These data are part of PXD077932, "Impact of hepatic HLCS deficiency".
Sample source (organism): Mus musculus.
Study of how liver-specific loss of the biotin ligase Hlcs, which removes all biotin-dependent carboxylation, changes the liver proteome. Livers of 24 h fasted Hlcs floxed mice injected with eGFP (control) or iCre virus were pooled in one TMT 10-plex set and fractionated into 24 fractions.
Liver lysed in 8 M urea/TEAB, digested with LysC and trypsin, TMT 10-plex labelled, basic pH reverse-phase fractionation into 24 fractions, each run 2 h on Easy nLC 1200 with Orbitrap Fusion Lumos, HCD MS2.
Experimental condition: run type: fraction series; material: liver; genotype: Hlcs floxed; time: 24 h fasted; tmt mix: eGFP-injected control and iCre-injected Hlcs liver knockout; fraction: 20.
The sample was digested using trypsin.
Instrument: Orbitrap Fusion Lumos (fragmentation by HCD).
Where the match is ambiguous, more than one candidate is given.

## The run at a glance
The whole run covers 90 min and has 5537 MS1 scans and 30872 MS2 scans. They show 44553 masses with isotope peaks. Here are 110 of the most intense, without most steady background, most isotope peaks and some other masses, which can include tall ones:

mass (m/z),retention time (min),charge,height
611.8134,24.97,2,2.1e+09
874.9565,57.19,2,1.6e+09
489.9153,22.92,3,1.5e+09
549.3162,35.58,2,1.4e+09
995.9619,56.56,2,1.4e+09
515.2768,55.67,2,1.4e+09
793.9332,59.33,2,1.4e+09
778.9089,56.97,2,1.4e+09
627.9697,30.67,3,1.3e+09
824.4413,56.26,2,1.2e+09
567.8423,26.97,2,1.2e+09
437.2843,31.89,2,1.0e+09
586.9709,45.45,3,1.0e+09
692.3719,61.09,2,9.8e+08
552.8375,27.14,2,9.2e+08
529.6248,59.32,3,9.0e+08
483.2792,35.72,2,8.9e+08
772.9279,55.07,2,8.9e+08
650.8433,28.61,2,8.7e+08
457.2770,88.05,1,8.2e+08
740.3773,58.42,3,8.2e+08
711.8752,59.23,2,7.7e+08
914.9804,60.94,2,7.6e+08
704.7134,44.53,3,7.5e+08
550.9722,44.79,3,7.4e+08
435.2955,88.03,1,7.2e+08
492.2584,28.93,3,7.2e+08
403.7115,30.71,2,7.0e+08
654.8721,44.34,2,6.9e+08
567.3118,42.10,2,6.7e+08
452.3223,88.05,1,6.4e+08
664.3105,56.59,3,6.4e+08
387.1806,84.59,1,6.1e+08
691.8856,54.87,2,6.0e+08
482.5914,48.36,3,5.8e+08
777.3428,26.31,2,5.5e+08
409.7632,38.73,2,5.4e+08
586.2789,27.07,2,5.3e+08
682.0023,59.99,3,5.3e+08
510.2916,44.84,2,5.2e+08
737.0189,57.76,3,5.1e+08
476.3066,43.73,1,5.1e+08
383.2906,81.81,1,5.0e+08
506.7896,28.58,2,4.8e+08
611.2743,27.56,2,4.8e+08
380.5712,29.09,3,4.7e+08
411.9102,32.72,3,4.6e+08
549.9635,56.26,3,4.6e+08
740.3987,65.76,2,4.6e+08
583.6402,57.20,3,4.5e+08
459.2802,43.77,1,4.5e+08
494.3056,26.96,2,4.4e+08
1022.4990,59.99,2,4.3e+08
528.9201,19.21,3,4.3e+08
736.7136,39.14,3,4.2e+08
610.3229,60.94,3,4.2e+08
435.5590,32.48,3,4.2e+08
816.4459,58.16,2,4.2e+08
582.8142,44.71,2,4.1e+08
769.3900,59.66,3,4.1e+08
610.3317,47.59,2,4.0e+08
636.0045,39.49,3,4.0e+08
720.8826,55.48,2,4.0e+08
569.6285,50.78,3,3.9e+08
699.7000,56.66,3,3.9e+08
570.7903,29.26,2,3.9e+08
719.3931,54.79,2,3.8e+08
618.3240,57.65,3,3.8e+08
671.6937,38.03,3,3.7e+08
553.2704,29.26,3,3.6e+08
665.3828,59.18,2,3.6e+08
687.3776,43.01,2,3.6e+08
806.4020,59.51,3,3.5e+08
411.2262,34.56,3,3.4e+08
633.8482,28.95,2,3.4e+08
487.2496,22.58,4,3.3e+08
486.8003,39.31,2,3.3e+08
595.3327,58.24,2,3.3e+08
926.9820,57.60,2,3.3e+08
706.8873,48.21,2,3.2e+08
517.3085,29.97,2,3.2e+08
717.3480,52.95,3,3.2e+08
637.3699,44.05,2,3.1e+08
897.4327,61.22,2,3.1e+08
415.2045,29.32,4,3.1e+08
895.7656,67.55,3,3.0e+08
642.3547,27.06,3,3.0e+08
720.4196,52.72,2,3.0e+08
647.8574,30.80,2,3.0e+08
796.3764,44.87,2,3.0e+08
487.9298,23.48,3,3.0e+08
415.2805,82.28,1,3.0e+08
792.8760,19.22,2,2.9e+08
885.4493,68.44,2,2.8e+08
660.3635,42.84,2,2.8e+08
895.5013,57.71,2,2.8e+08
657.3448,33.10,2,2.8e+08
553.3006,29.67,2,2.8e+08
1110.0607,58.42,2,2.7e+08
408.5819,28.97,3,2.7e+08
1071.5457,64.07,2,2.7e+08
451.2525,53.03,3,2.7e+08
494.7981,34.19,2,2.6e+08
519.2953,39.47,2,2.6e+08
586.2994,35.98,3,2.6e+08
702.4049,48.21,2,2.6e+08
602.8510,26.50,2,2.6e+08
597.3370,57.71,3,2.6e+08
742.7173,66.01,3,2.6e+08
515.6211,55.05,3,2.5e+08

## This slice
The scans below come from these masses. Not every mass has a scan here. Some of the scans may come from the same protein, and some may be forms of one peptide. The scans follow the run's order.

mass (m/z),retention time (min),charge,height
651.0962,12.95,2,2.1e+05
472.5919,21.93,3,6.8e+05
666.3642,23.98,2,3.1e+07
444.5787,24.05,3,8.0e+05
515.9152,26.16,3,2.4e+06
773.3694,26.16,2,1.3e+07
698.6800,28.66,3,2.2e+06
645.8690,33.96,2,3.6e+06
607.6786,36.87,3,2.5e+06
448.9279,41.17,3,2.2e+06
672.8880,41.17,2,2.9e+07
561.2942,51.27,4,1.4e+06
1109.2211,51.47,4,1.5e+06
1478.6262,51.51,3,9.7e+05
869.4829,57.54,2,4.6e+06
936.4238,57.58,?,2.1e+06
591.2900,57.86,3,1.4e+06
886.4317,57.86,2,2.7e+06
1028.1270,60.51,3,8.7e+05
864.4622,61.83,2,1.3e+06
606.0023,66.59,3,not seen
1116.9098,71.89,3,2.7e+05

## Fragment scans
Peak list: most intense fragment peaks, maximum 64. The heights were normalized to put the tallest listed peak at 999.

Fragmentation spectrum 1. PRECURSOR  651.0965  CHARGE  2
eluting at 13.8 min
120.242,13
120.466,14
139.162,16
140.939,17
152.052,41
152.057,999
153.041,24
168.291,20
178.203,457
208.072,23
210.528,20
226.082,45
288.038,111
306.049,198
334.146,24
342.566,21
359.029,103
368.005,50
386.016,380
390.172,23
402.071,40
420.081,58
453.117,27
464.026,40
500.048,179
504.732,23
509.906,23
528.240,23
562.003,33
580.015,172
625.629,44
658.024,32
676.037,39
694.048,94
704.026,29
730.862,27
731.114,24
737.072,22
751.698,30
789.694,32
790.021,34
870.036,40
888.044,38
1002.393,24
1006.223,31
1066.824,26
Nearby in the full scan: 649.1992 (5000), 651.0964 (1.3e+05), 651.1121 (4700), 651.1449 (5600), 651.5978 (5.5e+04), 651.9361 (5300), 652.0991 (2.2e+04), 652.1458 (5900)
Matched peaks: nothing assigned
Candidate: no reliable match

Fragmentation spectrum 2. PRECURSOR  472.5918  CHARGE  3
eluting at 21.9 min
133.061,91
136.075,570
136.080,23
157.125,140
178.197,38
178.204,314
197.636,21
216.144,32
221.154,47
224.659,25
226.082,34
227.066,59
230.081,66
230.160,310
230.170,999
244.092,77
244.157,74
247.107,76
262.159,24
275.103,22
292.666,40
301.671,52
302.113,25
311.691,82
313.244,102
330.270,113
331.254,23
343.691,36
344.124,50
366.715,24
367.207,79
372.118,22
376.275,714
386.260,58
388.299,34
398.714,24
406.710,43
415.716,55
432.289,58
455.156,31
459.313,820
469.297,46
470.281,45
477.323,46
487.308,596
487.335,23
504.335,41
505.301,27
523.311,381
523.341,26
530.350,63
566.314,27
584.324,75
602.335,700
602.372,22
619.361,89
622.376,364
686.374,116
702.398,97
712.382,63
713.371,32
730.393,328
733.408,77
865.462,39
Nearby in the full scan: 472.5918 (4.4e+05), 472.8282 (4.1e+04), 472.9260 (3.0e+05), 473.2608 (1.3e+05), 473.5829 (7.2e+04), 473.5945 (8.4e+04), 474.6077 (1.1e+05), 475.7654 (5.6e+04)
Matched peaks:
Imm-Y	136.075
y2-CH4SO 2+	230.160
whole tag	230.170
internal DQ	244.092
b2 2+	244.157
y2 2+	262.159
b3-H2O 2+	292.666
b3 2+	301.671
y3-CH4SO 2+	311.691
a1	330.270
y3 2+	343.691
y1	376.275
a2	459.313
b2-H2O	469.297
b2-NH3	470.281
b2	487.308
y2-H2O	505.301
y2	523.311
b3-H2O	584.324
b3	602.335
y3-CH4SO	622.376
y3	686.374
a4	702.398
b4-H2O	712.382
b4-NH3	713.371
b4	730.393
y5-CH4SO	865.462
Candidate: K(+229.16)EDQYM(+15.99)K(+229.16)
Match confidence: 0.50
Other possibilities: (+229.16)-KEDQYM(+15.99)K(+229.16), 0.05; another sequence or form, 0.45
From: Biliverdin reductase A (Blvra, Q9CY64), if the peptide is right

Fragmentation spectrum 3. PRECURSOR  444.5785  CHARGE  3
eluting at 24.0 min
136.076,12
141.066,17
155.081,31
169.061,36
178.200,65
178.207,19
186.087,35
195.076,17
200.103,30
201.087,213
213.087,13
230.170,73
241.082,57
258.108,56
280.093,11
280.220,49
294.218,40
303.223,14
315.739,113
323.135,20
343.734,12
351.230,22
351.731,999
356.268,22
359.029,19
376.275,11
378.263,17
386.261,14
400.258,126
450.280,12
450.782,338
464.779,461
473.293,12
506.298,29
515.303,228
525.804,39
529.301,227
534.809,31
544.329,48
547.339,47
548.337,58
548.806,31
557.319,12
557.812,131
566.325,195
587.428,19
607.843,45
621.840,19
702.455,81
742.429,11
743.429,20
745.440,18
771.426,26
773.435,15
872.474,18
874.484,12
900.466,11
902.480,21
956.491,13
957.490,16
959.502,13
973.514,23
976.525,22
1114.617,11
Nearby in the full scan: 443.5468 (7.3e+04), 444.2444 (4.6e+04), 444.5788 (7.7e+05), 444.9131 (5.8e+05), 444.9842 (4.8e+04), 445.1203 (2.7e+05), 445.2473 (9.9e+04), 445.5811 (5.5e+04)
Matched peaks:
internal GQ	186.087
y2-H2O	200.103
y2-NH3	201.087
internal DP	213.087
whole tag	230.170
y3-NH3	258.108
b1 2+	294.218
b2 2+	351.731
b3 2+	400.258
b4 2+	464.779
b5 2+	529.301
b6-H2O 2+	548.806
b6 2+	557.812
b1	587.428
b7 2+	621.840
b2	702.455
b6	1114.617
Candidate: (+229.16)-K(+229.16)DPEEGQA
Match confidence: 0.99
From: Alpha-1-acid glycoprotein 1 (Orm1, Q60590) (or a close relative)

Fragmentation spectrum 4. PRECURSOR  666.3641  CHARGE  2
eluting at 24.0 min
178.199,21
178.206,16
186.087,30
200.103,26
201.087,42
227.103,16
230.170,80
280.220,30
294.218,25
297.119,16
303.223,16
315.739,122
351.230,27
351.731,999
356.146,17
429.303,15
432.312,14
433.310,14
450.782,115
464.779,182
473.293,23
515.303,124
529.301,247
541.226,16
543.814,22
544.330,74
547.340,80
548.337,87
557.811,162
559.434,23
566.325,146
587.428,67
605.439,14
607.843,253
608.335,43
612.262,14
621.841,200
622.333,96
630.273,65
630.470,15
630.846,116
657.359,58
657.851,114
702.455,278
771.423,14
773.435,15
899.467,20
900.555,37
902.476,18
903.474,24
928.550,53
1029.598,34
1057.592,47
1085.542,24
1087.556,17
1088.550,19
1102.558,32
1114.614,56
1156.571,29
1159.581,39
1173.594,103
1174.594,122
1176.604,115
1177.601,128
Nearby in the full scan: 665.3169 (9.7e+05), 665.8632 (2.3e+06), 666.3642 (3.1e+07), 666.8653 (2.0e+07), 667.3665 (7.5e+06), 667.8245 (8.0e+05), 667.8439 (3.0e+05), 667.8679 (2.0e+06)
Same neutral mass as scan 3, at another charge and at about the same time. Recurring here: that scan's b1, b2, b4 2+, b5 2+, b6, b6 2+ and b7 2+.
Matched peaks:
y2-H2O	200.103
y2-NH3	201.087
whole tag	230.170
internal PEE	356.146
b4 2+	464.779
b5 2+	529.301
internal PEEGQ	541.226
b6 2+	557.811
a1	559.434
b1	587.428
y6-H2O	612.262
b7 2+	621.841
y6	630.273
prec-H2O 2+	657.359
prec-NH3 2+	657.851
b2	702.455
a4	900.555
b4	928.550
a5	1029.598
b5	1057.592
b6	1114.614
Candidate: (+229.16)-K(+229.16)DPEEGQA
Match confidence: 0.99
From: Alpha-1-acid glycoprotein 1 (Orm1, Q60590) (or a close relative)

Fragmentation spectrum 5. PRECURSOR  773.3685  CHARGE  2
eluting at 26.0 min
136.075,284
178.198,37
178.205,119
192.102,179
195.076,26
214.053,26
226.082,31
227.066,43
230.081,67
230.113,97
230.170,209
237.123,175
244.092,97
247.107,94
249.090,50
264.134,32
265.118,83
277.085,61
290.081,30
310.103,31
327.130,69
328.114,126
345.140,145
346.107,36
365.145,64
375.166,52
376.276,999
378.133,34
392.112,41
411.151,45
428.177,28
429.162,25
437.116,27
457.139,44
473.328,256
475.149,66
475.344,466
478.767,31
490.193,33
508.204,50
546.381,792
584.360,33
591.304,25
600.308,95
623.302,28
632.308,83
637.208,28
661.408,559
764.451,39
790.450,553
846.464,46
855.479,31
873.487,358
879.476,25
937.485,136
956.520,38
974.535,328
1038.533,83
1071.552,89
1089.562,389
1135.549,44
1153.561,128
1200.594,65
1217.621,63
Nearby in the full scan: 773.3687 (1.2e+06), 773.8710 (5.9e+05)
Matched peaks:
Imm-Y	136.075
internal TQ	230.113
whole tag	230.170
a2	237.123
internal QD	244.092
b2-H2O	247.107
internal TM(+15.99)	249.090
b2	265.118
internal M(+15.99)E	277.085
internal TQD-H2O	327.130
internal TQD	345.140
b3-H2O	375.166
y1	376.276
internal TM(+15.99)E	378.133
internal M(+15.99)ED	392.112
y2	475.344
b4-H2O	490.193
b4	508.204
y3	546.381
y9-H2O 2+	632.308
y4	661.408
y5	790.450
y6-CH4SO	873.487
y6	937.485
y7-CH4SO	974.535
y7	1038.533
y8-CH4SO	1089.562
y8-H2O	1135.549
y8	1153.561
y9-CH4SO	1217.621
Candidate: YTQDTM(+15.99)EDAVK(+229.16)
Match confidence: 0.99
From: von Willebrand factor A domain-containing protein 5A (Vwa5a, Q99KC8)

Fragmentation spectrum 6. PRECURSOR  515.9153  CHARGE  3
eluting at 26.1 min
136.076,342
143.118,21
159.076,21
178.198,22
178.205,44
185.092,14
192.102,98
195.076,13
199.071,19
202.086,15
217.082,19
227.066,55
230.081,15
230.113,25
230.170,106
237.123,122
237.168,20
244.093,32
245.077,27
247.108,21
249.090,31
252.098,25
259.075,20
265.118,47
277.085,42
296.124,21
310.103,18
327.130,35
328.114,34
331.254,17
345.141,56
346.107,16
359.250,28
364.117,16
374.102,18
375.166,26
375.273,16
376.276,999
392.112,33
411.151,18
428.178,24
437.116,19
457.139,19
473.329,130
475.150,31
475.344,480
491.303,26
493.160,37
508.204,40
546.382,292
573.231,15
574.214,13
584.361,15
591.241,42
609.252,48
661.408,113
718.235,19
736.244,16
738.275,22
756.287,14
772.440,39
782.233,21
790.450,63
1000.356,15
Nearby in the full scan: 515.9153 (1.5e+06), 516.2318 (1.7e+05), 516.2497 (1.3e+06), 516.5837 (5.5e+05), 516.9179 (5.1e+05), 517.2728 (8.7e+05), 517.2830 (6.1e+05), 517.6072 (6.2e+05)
Same neutral mass as scan 5, at another charge and at about the same time. The peaks in common include that scan's b2, b4, y1, y2, y3, y4 and y5.
Matched peaks:
Imm-Y	136.076
internal DT-H2O	199.071
internal DT	217.082
internal ED-H2O	227.066
internal TQ	230.113
whole tag	230.170
a2	237.123
internal QD	244.093
internal ED	245.077
b2-H2O	247.108
internal TM(+15.99)	249.090
internal M(+15.99)E-H2O	259.075
b2	265.118
internal M(+15.99)E	277.085
internal TQD-H2O	327.130
internal TQD	345.141
internal DTM(+15.99)-H2O	346.107
y1-NH3	359.250
internal DTM(+15.99)	364.117
internal M(+15.99)ED-H2O	374.102
b3-H2O	375.166
y1	376.276
internal M(+15.99)ED	392.112
y2	475.344
internal DTM(+15.99)E	493.160
b4	508.204
y3	546.382
b5-H2O	591.241
b5	609.252
y4	661.408
b6-H2O	738.275
b6	756.287
y5-H2O	772.440
y5	790.450
b8	1000.356
Candidate: YTQDTM(+15.99)EDAVK(+229.16)
Match confidence: 0.99
From: von Willebrand factor A domain-containing protein 5A (Vwa5a, Q99KC8)

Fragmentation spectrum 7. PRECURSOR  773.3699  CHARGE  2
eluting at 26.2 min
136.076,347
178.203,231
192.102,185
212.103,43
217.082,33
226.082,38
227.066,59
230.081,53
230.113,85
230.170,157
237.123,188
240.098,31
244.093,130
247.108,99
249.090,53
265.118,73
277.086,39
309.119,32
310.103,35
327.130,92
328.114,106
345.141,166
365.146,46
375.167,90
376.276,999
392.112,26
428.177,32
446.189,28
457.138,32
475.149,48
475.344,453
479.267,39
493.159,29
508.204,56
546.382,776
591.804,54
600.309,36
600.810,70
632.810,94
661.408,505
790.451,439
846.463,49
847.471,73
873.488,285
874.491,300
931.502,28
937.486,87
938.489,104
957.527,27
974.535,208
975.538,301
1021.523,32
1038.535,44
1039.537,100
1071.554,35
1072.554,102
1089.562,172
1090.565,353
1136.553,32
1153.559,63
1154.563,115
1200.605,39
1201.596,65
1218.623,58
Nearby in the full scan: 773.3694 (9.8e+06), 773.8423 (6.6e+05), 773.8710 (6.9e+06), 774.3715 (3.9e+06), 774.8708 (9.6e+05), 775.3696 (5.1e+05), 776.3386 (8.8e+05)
Same neutral mass as scan 6, in a different charge state and at about the same time. The peaks in common include scan 6's b2, b4, y1, y2, y3, y4 and y5.
Matched peaks:
Imm-Y	136.076
internal TQ-H2O	212.103
internal DT	217.082
internal TQ	230.113
whole tag	230.170
a2	237.123
internal QD	244.093
b2-H2O	247.108
internal TM(+15.99)	249.090
b2	265.118
internal M(+15.99)E	277.086
internal TQD-H2O	327.130
internal TQD	345.141
b3-H2O	375.167
y1	376.276
internal M(+15.99)ED	392.112
internal TQDT	446.189
y2	475.344
internal DTM(+15.99)E	493.159
b4	508.204
y3	546.382
y4	661.408
y5	790.451
y6-CH4SO	873.488
y6-CH4SO iso1	874.491
y6	937.486
y7-CH4SO	974.535
y7	1038.535
y8-CH4SO	1089.562
y8	1153.559
Candidate: YTQDTM(+15.99)EDAVK(+229.16)
Match confidence: 0.99
From: von Willebrand factor A domain-containing protein 5A (Vwa5a, Q99KC8)

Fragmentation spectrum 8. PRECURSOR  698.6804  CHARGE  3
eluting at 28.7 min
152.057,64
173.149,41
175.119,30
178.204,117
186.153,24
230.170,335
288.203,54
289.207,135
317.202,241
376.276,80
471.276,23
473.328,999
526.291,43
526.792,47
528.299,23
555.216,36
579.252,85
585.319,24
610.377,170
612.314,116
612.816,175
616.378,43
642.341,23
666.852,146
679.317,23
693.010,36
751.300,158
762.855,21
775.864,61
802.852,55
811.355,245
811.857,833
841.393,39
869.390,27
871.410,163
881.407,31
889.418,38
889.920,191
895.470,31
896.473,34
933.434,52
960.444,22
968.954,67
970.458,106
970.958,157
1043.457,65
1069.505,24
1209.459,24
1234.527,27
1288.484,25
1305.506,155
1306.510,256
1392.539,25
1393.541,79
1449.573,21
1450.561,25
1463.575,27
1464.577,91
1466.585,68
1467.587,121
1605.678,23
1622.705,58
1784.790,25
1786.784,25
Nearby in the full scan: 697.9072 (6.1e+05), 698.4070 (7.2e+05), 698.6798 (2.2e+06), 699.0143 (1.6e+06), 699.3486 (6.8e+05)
Matched peaks:
whole tag	230.170
a1	289.207
b1	317.202
y1	376.276
b3	471.276
y2	473.328
y7 2+	526.291
y7 2+ iso1	526.792
b4	528.299
b5	585.319
y9 2+	612.314
b6	642.341
prec-NH3 3+	693.010
b15 2+	811.355
b8	871.410
y16 2+	889.418
y6	895.470
y6 iso1	896.473
b10	1043.457
Candidate: (+229.16)-SPGGGGNDGDRGSYDPK(+229.16)
Match confidence: 0.99
From: Isoform Alpha of Nectin-2 (Nectin2, P32507-2) (or a close relative)

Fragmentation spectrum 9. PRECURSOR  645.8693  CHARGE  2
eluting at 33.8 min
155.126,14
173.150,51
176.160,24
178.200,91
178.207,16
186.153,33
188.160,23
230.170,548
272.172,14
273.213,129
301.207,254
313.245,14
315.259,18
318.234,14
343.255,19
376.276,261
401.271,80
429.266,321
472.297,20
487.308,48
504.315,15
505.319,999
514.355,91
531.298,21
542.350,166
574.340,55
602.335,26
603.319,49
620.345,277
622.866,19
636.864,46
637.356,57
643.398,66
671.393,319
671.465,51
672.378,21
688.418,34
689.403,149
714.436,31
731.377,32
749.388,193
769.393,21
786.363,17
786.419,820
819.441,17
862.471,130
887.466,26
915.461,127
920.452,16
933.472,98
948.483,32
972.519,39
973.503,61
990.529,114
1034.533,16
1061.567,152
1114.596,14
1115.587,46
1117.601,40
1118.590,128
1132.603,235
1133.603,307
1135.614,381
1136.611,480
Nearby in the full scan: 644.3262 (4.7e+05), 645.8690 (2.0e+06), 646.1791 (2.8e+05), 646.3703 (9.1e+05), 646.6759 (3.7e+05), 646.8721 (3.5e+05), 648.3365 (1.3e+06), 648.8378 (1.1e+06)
Matched peaks:
whole tag	230.170
a1	315.259
b1	343.255
y1	376.276
b2	472.297
y2-H2O	487.308
y2	505.319
y3-NH3	602.335
prec-H2O 2+	636.864
prec-NH3 2+	637.356
b4	672.378
y4-NH3	731.377
b5-NH3	769.393
b5	786.419
y5	819.441
a6	887.466
b6	915.461
y6	948.483
Candidate: (+229.16)-IEAENEK(+229.16)
Match confidence: 0.50
Other possibilities: (+229.16)-LEAENEK(+229.16), 0.50
From: Fragile X messenger ribonucleoprotein 1 (Fmr1, P35922)

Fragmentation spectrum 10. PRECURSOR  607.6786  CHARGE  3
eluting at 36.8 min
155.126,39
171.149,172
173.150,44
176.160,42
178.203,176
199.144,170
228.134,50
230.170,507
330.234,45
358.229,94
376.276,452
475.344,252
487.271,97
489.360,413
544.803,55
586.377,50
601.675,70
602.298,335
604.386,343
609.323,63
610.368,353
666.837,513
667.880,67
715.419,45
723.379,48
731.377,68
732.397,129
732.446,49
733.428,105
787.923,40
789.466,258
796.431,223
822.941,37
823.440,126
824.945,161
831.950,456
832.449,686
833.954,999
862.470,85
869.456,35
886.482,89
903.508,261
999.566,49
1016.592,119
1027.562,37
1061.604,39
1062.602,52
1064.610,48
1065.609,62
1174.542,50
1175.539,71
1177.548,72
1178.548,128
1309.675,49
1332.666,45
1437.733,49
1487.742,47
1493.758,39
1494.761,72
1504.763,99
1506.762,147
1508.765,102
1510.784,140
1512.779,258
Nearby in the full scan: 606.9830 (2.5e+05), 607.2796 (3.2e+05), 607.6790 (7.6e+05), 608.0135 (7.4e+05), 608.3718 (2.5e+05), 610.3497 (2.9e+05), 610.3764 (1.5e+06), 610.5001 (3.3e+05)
Matched peaks:
whole tag	230.170
a1	330.234
b1	358.229
y1	376.276
b2	487.271
y2	489.360
b5 2+	544.803
y3-H2O	586.377
prec-H2O 3+	601.675
b3	602.298
y3	604.386
b6 2+	609.323
y6 2+	610.368
b7 2+	666.837
y7 2+	667.880
y4-H2O	715.419
b8 2+	723.379
internal EDK(+229.16)E	731.377
y8 2+	732.397
y4	733.428
y5	862.470
b7	1332.666
Candidate: (+229.16)-QEDK(+229.16)EEDLK(+229.16)
Match confidence: 0.99
From: Translation initiation factor eIF2B subunit gamma (Eif2b3, B1AUN2)

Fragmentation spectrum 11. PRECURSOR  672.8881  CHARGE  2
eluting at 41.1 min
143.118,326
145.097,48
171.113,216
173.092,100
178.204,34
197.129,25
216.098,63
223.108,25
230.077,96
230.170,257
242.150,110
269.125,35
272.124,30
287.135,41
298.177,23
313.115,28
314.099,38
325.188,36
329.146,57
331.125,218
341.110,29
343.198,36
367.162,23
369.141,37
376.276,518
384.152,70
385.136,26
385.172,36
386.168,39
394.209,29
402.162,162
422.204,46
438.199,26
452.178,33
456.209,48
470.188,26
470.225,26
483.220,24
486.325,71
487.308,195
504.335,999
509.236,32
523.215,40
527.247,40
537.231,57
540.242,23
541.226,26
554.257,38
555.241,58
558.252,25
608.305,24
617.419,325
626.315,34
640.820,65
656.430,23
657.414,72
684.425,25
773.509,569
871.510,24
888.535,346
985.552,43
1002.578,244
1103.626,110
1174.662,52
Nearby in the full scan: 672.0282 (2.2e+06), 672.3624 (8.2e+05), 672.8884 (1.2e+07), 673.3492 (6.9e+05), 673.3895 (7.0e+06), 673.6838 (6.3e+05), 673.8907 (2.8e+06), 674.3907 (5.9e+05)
Matched peaks:
a2	143.118
internal AT-CO	145.097
b2	171.113
internal AT	173.092
internal TN	216.098
internal ND	230.077
whole tag	230.170
b3	242.150
internal ATN-H2O	269.125
internal DVG	272.124
internal ATN	287.135
internal TND-H2O	313.115
b4-H2O	325.188
internal NDV	329.146
internal TND	331.125
b4	343.198
y1	376.276
internal NDVG	386.168
internal ATND	402.162
y2-H2O	486.325
y2-NH3	487.308
y2	504.335
b6-H2O	554.257
b6-NH3	555.241
y3	617.419
y4-H2O	656.430
y4-NH3	657.414
y5	773.509
y6-NH3	871.510
y6	888.535
y7-NH3	985.552
y7	1002.578
y8	1103.626
y9	1174.662
Candidate: GIATNDVGIQK(+229.16)
Match confidence: 0.99
From: Electron transfer flavoprotein-ubiquinone oxidoreductase, mitochondrial (Etfdh, Q921G7)

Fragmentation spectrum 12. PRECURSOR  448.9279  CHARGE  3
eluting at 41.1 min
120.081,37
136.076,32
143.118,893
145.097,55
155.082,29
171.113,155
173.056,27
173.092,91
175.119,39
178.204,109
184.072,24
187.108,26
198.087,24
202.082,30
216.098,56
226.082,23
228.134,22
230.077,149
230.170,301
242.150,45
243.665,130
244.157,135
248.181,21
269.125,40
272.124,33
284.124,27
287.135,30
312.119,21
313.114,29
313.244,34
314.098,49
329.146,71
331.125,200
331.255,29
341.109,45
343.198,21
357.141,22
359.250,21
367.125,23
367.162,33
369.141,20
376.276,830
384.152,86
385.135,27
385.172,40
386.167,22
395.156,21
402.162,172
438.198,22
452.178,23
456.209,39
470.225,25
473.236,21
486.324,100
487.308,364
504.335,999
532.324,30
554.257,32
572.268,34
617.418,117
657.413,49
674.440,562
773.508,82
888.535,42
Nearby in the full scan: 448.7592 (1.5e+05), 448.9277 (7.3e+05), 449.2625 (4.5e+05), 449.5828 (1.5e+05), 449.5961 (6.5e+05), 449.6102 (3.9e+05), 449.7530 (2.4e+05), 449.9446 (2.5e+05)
Same neutral mass as scan 11, at another charge and at about the same time. Shared peaks include that scan's b2, b3, b4, y1, y2, y3, y5 and y6.
Matched peaks:
a2	143.118
internal AT-CO	145.097
internal AT-H2O	155.082
b2	171.113
internal AT	173.092
internal TN-H2O	198.087
internal ND-CO	202.082
internal TN	216.098
internal ND	230.077
whole tag	230.170
b3	242.150
y2-NH3 2+	244.157
internal ATN-H2O	269.125
internal DVG	272.124
internal ATN	287.135
internal TND-H2O	313.114
internal NDV	329.146
internal TND	331.125
b4	343.198
y1-NH3	359.250
y1	376.276
internal NDVG	386.167
internal ATND	402.162
y2-H2O	486.324
y2-NH3	487.308
y2	504.335
b6-H2O	554.257
b6	572.268
y3	617.418
y4-NH3	657.413
y4	674.440
y5	773.508
y6	888.535
Candidate: GIATNDVGIQK(+229.16)
Match confidence: 0.99
From: Electron transfer flavoprotein-ubiquinone oxidoreductase, mitochondrial (Etfdh, Q921G7)

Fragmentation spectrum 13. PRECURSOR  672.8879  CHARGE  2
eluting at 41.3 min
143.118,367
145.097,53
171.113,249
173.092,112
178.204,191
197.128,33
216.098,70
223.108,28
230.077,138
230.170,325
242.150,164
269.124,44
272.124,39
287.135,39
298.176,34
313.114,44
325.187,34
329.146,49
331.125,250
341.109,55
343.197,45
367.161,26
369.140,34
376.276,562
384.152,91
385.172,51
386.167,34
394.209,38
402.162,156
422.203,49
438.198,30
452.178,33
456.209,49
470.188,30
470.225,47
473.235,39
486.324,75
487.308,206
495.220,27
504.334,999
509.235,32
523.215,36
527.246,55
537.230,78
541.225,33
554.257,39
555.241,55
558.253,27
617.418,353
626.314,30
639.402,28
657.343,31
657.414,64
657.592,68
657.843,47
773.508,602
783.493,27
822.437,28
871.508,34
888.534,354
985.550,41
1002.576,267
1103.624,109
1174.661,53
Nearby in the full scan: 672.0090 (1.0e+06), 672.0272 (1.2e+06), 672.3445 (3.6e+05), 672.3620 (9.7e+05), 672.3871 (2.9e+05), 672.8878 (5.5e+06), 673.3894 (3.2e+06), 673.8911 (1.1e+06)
The same precursor as scan 11 and at about the same time. Shared peaks include scan 11's y1, y2, y3, y5, y6, y7, y8 and y9.
Matched peaks:
a2	143.118
internal AT-CO	145.097
b2	171.113
internal AT	173.092
internal TN	216.098
internal ND	230.077
whole tag	230.170
b3	242.150
internal ATN-H2O	269.124
internal DVG	272.124
internal ATN	287.135
internal TND-H2O	313.114
b4-H2O	325.187
internal NDV	329.146
internal TND	331.125
b4	343.197
y1	376.276
internal NDVG	386.167
internal ATND	402.162
y2-H2O	486.324
y2-NH3	487.308
y2	504.334
b6-H2O	554.257
b6-NH3	555.241
y3	617.418
y4-NH3	657.414
y5	773.508
y6-NH3	871.508
y6	888.534
y7-NH3	985.550
y7	1002.576
y8	1103.624
y9	1174.661
Candidate: GIATNDVGIQK(+229.16)
Match confidence: 0.99
From: Electron transfer flavoprotein-ubiquinone oxidoreductase, mitochondrial (Etfdh, Q921G7)

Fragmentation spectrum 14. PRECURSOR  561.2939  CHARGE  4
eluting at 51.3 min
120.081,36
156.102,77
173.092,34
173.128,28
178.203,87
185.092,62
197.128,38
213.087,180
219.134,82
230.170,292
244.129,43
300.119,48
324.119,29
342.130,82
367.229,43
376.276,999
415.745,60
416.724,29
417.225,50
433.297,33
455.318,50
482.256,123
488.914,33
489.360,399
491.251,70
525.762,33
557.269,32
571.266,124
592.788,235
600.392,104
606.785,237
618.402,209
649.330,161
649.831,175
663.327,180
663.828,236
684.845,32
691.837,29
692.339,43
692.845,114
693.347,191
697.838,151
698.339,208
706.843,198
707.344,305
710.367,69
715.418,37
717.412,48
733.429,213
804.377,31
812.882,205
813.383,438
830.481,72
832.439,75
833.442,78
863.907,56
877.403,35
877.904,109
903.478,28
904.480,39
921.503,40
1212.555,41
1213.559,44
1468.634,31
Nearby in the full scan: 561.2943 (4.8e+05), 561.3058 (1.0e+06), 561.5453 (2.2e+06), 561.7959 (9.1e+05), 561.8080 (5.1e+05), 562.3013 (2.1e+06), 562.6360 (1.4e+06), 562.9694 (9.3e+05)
Matched peaks:
internal SP	185.092
internal PD	213.087
whole tag	230.170
internal SPD	300.119
internal PDE-H2O	324.119
internal PDE	342.130
b1	367.229
y1	376.276
y5 2+	415.745
b2	482.256
y2	489.360
b6 2+	491.251
b7 2+	571.266
y3-H2O	600.392
b8 2+	606.785
y3	618.402
b9 2+	663.327
b9 2+ iso1	663.828
b10-H2O 2+	697.838
b10-H2O 2+ iso1	698.339
b10 2+	706.843
b10 2+ iso1	707.344
b4	710.367
y4-H2O	715.418
y4	733.429
b12-NH3 2+	804.377
b12 2+	812.882
y5	830.481
b13 2+	877.403
b8	1212.555
b8 iso1	1213.559
Candidate: (+229.16)-HDLDRDC(+57.02)ALSPDELK(+229.16)
Match confidence: 0.99
From: Mitochondrial Rho GTPase 1 (Rhot1, Q8BG51)

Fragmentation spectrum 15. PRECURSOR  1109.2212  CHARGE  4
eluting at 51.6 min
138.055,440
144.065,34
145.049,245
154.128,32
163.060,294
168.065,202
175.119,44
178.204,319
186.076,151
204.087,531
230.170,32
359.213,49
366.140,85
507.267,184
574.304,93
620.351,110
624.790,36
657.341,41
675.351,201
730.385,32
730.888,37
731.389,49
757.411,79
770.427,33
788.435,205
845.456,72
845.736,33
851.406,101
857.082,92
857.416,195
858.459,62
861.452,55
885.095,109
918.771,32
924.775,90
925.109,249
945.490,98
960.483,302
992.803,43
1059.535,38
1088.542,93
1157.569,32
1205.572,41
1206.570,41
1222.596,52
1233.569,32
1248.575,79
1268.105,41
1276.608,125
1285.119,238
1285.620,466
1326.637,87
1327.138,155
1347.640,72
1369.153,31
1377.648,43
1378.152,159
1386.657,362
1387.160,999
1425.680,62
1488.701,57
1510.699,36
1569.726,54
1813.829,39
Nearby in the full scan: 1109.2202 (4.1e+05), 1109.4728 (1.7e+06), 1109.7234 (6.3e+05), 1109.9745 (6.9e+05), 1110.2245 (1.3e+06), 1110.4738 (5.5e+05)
Matched peaks:
oxonium HexNAc fragment	138.055
oxonium HexNAc fragment	144.065
oxonium HexNAc-2H2O	168.065
y1	175.119
oxonium HexNAc-H2O	186.076
oxonium HexNAc	204.087
whole tag	230.170
b1	359.213
oxonium HexHexNAc	366.140
y4	507.267
b3	574.304
y5	620.351
b4-H2O	657.341
b4	675.351
y6	757.411
b5-H2O	770.427
b5	788.435
b6	845.456
Y0 3+	857.082
Y0 3+ iso1	857.416
y7	858.459
Y1 3+	924.775
Y1 3+ iso1	925.109
y8	945.490
b7	960.483
y9	1059.535
b8	1088.542
y10-NH3	1205.572
y10-NH3 iso1	1206.570
y10	1222.596
b9	1248.575
Y0 2+	1285.119
Y0 2+ iso1	1285.620
b10	1347.640
Y1 2+	1386.657
Y1 2+ iso1	1387.160
b11	1510.699
Candidate: (+229.16)-ESQTIGDQC(+57.02)VYN(+1864.63)STHLGFQR
Match confidence: 0.90
From: Alpha-1-acid glycoprotein 1 (Orm1, Q60590)

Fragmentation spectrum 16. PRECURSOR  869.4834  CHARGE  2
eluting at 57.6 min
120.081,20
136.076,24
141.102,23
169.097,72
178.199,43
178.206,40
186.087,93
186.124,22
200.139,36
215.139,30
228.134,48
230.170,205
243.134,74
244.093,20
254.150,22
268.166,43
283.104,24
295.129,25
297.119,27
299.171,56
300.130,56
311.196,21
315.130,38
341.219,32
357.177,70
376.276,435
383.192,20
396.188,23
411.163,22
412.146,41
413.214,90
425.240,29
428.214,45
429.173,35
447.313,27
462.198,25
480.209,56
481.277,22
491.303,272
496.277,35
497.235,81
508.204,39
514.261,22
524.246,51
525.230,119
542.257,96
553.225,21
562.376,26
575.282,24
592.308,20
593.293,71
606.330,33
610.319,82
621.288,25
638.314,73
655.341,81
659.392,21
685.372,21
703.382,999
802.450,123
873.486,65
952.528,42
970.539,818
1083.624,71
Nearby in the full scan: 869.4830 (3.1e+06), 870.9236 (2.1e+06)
Matched peaks:
internal PA-CO	141.102
internal PA	169.097
internal NA	186.087
internal NL-CO	200.139
a2	215.139
internal NL	228.134
whole tag	230.170
b2	243.134
internal EN	244.093
internal PAV	268.166
internal ENA-H2O	297.119
internal ANL	299.171
internal NAN	300.130
internal ENA	315.130
internal NLI	341.219
b3	357.177
y1	376.276
internal AVPD	383.192
internal NANL	413.214
b4	428.214
internal ENAN	429.173
y2	491.303
a5	514.261
b5-H2O	524.246
b5-NH3	525.230
b5	542.257
y3	606.330
b6-NH3	638.314
b6	655.341
y4-H2O	685.372
y4	703.382
y5	802.450
y6	873.486
y7-H2O	952.528
y7	970.539
y8	1083.624
Candidate: IENANLIPAVPDDK(+229.16)
Match confidence: 0.99
From: Thrombospondin-1 (Thbs1, P35441)

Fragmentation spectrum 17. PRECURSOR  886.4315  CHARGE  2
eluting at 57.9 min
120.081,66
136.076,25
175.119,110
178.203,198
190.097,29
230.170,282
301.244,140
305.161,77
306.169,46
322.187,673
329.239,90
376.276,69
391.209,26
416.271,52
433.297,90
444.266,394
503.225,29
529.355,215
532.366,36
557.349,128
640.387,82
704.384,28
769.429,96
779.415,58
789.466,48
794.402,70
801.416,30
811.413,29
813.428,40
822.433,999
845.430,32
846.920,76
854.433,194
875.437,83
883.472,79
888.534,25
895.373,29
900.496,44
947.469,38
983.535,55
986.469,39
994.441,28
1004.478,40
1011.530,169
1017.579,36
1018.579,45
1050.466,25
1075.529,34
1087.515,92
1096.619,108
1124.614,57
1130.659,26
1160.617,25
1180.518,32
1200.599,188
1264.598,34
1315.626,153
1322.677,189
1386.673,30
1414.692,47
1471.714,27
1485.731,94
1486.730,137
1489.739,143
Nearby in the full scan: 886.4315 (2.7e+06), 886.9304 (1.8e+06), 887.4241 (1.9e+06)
Matched peaks:
Imm-F	120.081
y1	175.119
whole tag	230.170
a1	301.244
y2-NH3	305.161
y2	322.187
b1	329.239
a2	416.271
b2	444.266
internal NQIM(+15.99)	503.225
a3	529.355
b3	557.349
b4-CH4SO	640.387
b4	704.384
b5-CH4SO	769.429
prec-CH4SO 2+	854.433
y7-CH4SO	875.437
b6-CH4SO	883.472
b6	947.469
y8-CH4SO	1004.478
b7-CH4SO	1011.530
y8-H2O	1050.466
b7	1075.529
b8-CH4SO	1124.614
y10-CH4SO	1264.598
b10-CH4SO	1386.673
Candidate: (+229.16)-VDIM(+15.99)ENQIM(+15.99)DFR
Match confidence: 0.99
From: Glutathione S-transferase Mu 5 (Gstm5, P48774)

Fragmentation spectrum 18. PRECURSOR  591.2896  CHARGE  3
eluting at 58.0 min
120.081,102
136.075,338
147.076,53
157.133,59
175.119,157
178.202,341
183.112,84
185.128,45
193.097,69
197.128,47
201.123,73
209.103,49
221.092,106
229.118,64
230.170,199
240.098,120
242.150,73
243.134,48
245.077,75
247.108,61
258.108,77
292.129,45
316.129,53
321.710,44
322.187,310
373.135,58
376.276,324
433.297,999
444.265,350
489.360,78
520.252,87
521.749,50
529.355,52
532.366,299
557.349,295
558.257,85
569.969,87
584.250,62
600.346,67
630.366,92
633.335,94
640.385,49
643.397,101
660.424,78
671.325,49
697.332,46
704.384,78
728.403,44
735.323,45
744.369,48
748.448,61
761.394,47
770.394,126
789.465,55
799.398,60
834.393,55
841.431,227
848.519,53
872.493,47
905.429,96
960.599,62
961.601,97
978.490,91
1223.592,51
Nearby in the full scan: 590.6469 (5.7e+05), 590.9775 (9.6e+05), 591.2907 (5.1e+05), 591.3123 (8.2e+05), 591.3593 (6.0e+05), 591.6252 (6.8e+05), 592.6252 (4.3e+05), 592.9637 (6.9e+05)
The same neutral mass as scan 17, in a different charge state and at about the same time. Recurring here: scan 17's b2, b3, b4, y1 and y2.
Matched peaks:
Imm-F	120.081
y1	175.119
whole tag	230.170
y2	322.187
b2	444.265
y4-CH4SO	520.252
a3	529.355
b3	557.349
y4	584.250
y5-CH4SO	633.335
b4-CH4SO	640.385
y5	697.332
b4	704.384
y6-CH4SO	761.394
Candidate: (+229.16)-VDIM(+15.99)ENQIM(+15.99)DFR
Match confidence: 0.99
From: Glutathione S-transferase Mu 5 (Gstm5, P48774)

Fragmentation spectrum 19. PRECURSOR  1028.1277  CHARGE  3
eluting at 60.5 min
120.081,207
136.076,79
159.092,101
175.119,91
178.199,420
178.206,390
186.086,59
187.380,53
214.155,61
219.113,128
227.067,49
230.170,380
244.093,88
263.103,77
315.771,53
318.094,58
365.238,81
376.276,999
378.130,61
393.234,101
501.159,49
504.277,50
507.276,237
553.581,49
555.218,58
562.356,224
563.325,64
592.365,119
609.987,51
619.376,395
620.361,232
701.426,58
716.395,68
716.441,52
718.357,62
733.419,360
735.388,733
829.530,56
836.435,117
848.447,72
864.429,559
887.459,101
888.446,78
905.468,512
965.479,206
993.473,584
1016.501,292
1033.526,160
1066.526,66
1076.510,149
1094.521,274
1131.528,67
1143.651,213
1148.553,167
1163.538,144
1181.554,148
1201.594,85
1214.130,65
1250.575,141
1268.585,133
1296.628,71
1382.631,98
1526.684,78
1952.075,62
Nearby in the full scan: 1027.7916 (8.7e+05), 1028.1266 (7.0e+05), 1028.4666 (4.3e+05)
Matched peaks:
Imm-F	120.081
Imm-Y	136.076
Imm-W	159.092
internal QG	186.086
whole tag	230.170
internal DQ	244.093
internal DF	263.103
internal SDD	318.094
a1	365.238
y1	376.276
internal DDF	378.130
b1	393.234
b2	507.276
y2	562.356
a3	592.365
y3	619.376
b3	620.361
y4-NH3	716.395
b4-NH3	718.357
y4	733.419
b4	735.388
a5	836.435
y5	848.447
b5	864.429
y6-H2O	887.459
y6-NH3	888.446
y6	905.468
a6	965.479
b6	993.473
y7-NH3	1016.501
y7	1033.526
a7	1066.526
b7-H2O	1076.510
b7	1094.521
y8-NH3	1131.528
y8	1148.553
b8-H2O	1163.538
b8	1181.554
b9-H2O	1250.575
b9	1268.585
b11	1382.631
Candidate: (+229.16)-YNLDEETSSGGSSDDFDQGDNGWK(+229.16) isolated at M+1
Match confidence: 0.99
From: Transmembrane 9 superfamily member 1 (Tm9sf1, Q9DBU0)

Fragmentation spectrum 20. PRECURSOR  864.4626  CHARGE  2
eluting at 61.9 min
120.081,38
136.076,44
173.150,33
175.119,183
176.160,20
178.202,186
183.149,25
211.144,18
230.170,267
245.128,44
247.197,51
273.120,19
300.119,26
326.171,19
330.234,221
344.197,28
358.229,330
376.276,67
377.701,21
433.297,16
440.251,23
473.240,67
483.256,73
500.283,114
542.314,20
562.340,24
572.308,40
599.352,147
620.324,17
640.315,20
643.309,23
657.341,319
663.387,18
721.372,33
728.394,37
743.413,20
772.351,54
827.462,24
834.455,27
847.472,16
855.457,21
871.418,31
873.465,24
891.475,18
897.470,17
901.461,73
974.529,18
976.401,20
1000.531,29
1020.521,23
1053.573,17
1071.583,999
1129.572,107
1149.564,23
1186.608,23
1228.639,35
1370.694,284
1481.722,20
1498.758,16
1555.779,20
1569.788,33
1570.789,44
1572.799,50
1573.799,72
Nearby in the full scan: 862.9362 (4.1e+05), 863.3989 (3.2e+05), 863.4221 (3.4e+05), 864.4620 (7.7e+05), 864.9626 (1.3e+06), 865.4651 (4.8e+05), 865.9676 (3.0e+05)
Matched peaks:
Imm-F	120.081
y1	175.119
internal PL-CO	183.149
internal PL	211.144
whole tag	230.170
internal PF	245.128
y2-NH3	273.120
internal PSD	300.119
internal EVP	326.171
a1	330.234
internal PFV	344.197
b1	358.229
internal PFVE	473.240
y4-NH3	483.256
y4	500.283
b3	542.314
internal PFVEV	572.308
y5	599.352
b4-NH3	640.315
internal PSDPFV	643.309
b4	657.341
y6	728.394
y7	827.462
prec-H2O 2+	855.457
a6	873.465
b6	901.461
y8	974.529
b7	1000.531
y9-H2O	1053.573
y9	1071.583
b8	1129.572
y10	1186.608
b9	1228.639
y12	1370.694
Candidate: (+229.16)-QPSDPFVEVPLDR
Match confidence: 0.99
From: Cell cycle control protein 50B (Tmem30b, Q8BHG3)

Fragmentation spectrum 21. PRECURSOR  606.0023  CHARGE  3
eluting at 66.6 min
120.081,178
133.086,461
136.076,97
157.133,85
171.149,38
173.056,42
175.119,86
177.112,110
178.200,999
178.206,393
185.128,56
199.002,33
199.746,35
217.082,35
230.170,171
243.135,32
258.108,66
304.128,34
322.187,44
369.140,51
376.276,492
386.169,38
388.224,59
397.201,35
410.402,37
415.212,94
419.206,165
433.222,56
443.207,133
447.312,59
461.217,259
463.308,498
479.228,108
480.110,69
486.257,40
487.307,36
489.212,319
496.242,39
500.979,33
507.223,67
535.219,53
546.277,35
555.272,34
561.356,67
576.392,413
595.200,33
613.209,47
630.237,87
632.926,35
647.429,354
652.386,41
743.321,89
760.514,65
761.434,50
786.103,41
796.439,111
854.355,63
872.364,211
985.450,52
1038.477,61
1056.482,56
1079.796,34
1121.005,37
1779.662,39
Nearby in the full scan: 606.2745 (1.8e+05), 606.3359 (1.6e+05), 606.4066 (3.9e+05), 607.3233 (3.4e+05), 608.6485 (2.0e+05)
Matched peaks:
whole tag	230.170
b2	258.108
b3-NH3	369.140
y1	376.276
b3	386.169
y2	463.308
y3	576.392
b5-NH3	613.209
b5	630.237
y4	647.429
b6	743.321
y5	760.514
b7-H2O	854.355
b7	872.364
b8	985.450
b9-H2O	1038.477
b9	1056.482
Candidate: QEQEDLELAIALSK(+229.16)
Match confidence: 0.99
From: Epidermal growth factor receptor substrate 15-like 1 (Eps15l1, Q60902) (or a close relative)

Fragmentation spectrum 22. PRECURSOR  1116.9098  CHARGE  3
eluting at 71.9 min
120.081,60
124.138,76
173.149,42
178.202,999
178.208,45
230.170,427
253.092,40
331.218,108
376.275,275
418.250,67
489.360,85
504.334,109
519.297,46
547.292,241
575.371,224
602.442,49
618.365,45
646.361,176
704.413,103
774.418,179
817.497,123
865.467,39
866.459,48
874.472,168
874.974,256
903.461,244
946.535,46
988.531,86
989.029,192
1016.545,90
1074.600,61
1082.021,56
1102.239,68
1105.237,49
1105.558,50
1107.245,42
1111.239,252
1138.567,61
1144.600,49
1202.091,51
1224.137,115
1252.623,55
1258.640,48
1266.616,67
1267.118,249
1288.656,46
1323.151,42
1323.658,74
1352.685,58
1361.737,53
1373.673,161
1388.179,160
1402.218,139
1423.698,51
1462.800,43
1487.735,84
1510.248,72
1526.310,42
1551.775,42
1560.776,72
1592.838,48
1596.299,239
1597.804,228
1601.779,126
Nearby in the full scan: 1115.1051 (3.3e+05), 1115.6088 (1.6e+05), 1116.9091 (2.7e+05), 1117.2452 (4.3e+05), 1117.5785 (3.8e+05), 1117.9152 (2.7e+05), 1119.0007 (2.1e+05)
Matched peaks:
whole tag	230.170
b1	331.218
y1	376.275
b2	418.250
y2	504.334
a3	519.297
b3	547.292
y3	575.371
a4	618.365
b4	646.361
y4	704.413
b5	774.418
y5	817.497
y13-H2O 2+	865.467
y13 2+	874.472
y13 2+ iso1	874.974
b6	903.461
y6	946.535
y15 2+	988.531
y15 2+ iso1	989.029
b7	1016.545
y7	1074.600
prec-NH3 3+	1111.239
b8	1144.600
b19 2+	1202.091
b9	1258.640
b20 2+	1266.616
b21 2+	1323.151
b21 2+ iso1	1323.658
y10	1361.737
b10	1373.673
y11	1462.800
b12	1601.779
Candidate: (+229.16)-TSEVQELQNDLDRETSSLQELEAQK(+229.16)
Match confidence: 0.99
From: Epidermal growth factor receptor substrate 15-like 1 (Eps15l1, Q60902)

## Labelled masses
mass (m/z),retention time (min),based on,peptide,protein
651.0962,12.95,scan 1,unknown,-
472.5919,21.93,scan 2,K(+229.16)EDQYM(+15.99)K(+229.16) (uncertain),"Blvra, if the peptide is right"
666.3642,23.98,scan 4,(+229.16)-K(+229.16)DPEEGQA,Orm1 (or a close relative)
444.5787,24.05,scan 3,(+229.16)-K(+229.16)DPEEGQA,Orm1 (or a close relative)
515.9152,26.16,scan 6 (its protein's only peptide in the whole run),YTQDTM(+15.99)EDAVK(+229.16),Vwa5a (rests on one peptide)
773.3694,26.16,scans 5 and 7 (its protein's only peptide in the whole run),YTQDTM(+15.99)EDAVK(+229.16),Vwa5a (rests on one peptide)
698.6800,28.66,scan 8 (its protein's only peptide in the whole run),(+229.16)-SPGGGGNDGDRGSYDPK(+229.16),Nectin2 (or a close relative) (rests on one peptide)
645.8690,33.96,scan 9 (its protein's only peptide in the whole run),(+229.16)-IEAENEK(+229.16) (I or L uncertain),Fmr1 (rests on one peptide)
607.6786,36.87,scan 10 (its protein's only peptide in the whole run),(+229.16)-QEDK(+229.16)EEDLK(+229.16),Eif2b3 (rests on one peptide)
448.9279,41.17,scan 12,GIATNDVGIQK(+229.16),Etfdh
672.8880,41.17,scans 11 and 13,GIATNDVGIQK(+229.16),Etfdh
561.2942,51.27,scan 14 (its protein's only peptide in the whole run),(+229.16)-HDLDRDC(+57.02)ALSPDELK(+229.16),Rhot1 (rests on one peptide)
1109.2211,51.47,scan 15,(+229.16)-ESQTIGDQC(+57.02)VYN(+1864.63)STHLGFQR,Orm1
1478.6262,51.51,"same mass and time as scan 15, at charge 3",(+229.16)-ESQTIGDQC(+57.02)VYN(+1864.63)STHLGFQR,Orm1
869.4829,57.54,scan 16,IENANLIPAVPDDK(+229.16),Thbs1
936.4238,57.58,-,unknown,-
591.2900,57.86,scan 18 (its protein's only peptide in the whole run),(+229.16)-VDIM(+15.99)ENQIM(+15.99)DFR,Gstm5 (rests on one peptide)
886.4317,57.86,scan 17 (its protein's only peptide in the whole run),(+229.16)-VDIM(+15.99)ENQIM(+15.99)DFR,Gstm5 (rests on one peptide)
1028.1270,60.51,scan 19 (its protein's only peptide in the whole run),(+229.16)-YNLDEETSSGGSSDDFDQGDNGWK(+229.16) isolated at M+1,Tm9sf1 (rests on one peptide)
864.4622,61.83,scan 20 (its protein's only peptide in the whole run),(+229.16)-QPSDPFVEVPLDR,Tmem30b (rests on one peptide)
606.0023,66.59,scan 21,QEQEDLELAIALSK(+229.16),Eps15l1 (or a close relative)
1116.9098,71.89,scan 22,(+229.16)-TSEVQELQNDLDRETSSLQELEAQK(+229.16),Eps15l1

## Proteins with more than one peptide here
- Scans 3, 4 and 15: 2 peptides of Alpha-1-acid glycoprotein 1 (Orm1, Q60590). These scans cover residues 83-102 and 200-207 of its 207 residues. 1 of the peptides could also come from a close relative.
- Scans 21 and 22: 2 peptides of Epidermal growth factor receptor substrate 15-like 1 (Eps15l1, Q60902). These scans cover residues 416-440 and 889-902 of its 907 residues. 1 of the peptides could also come from a close relative.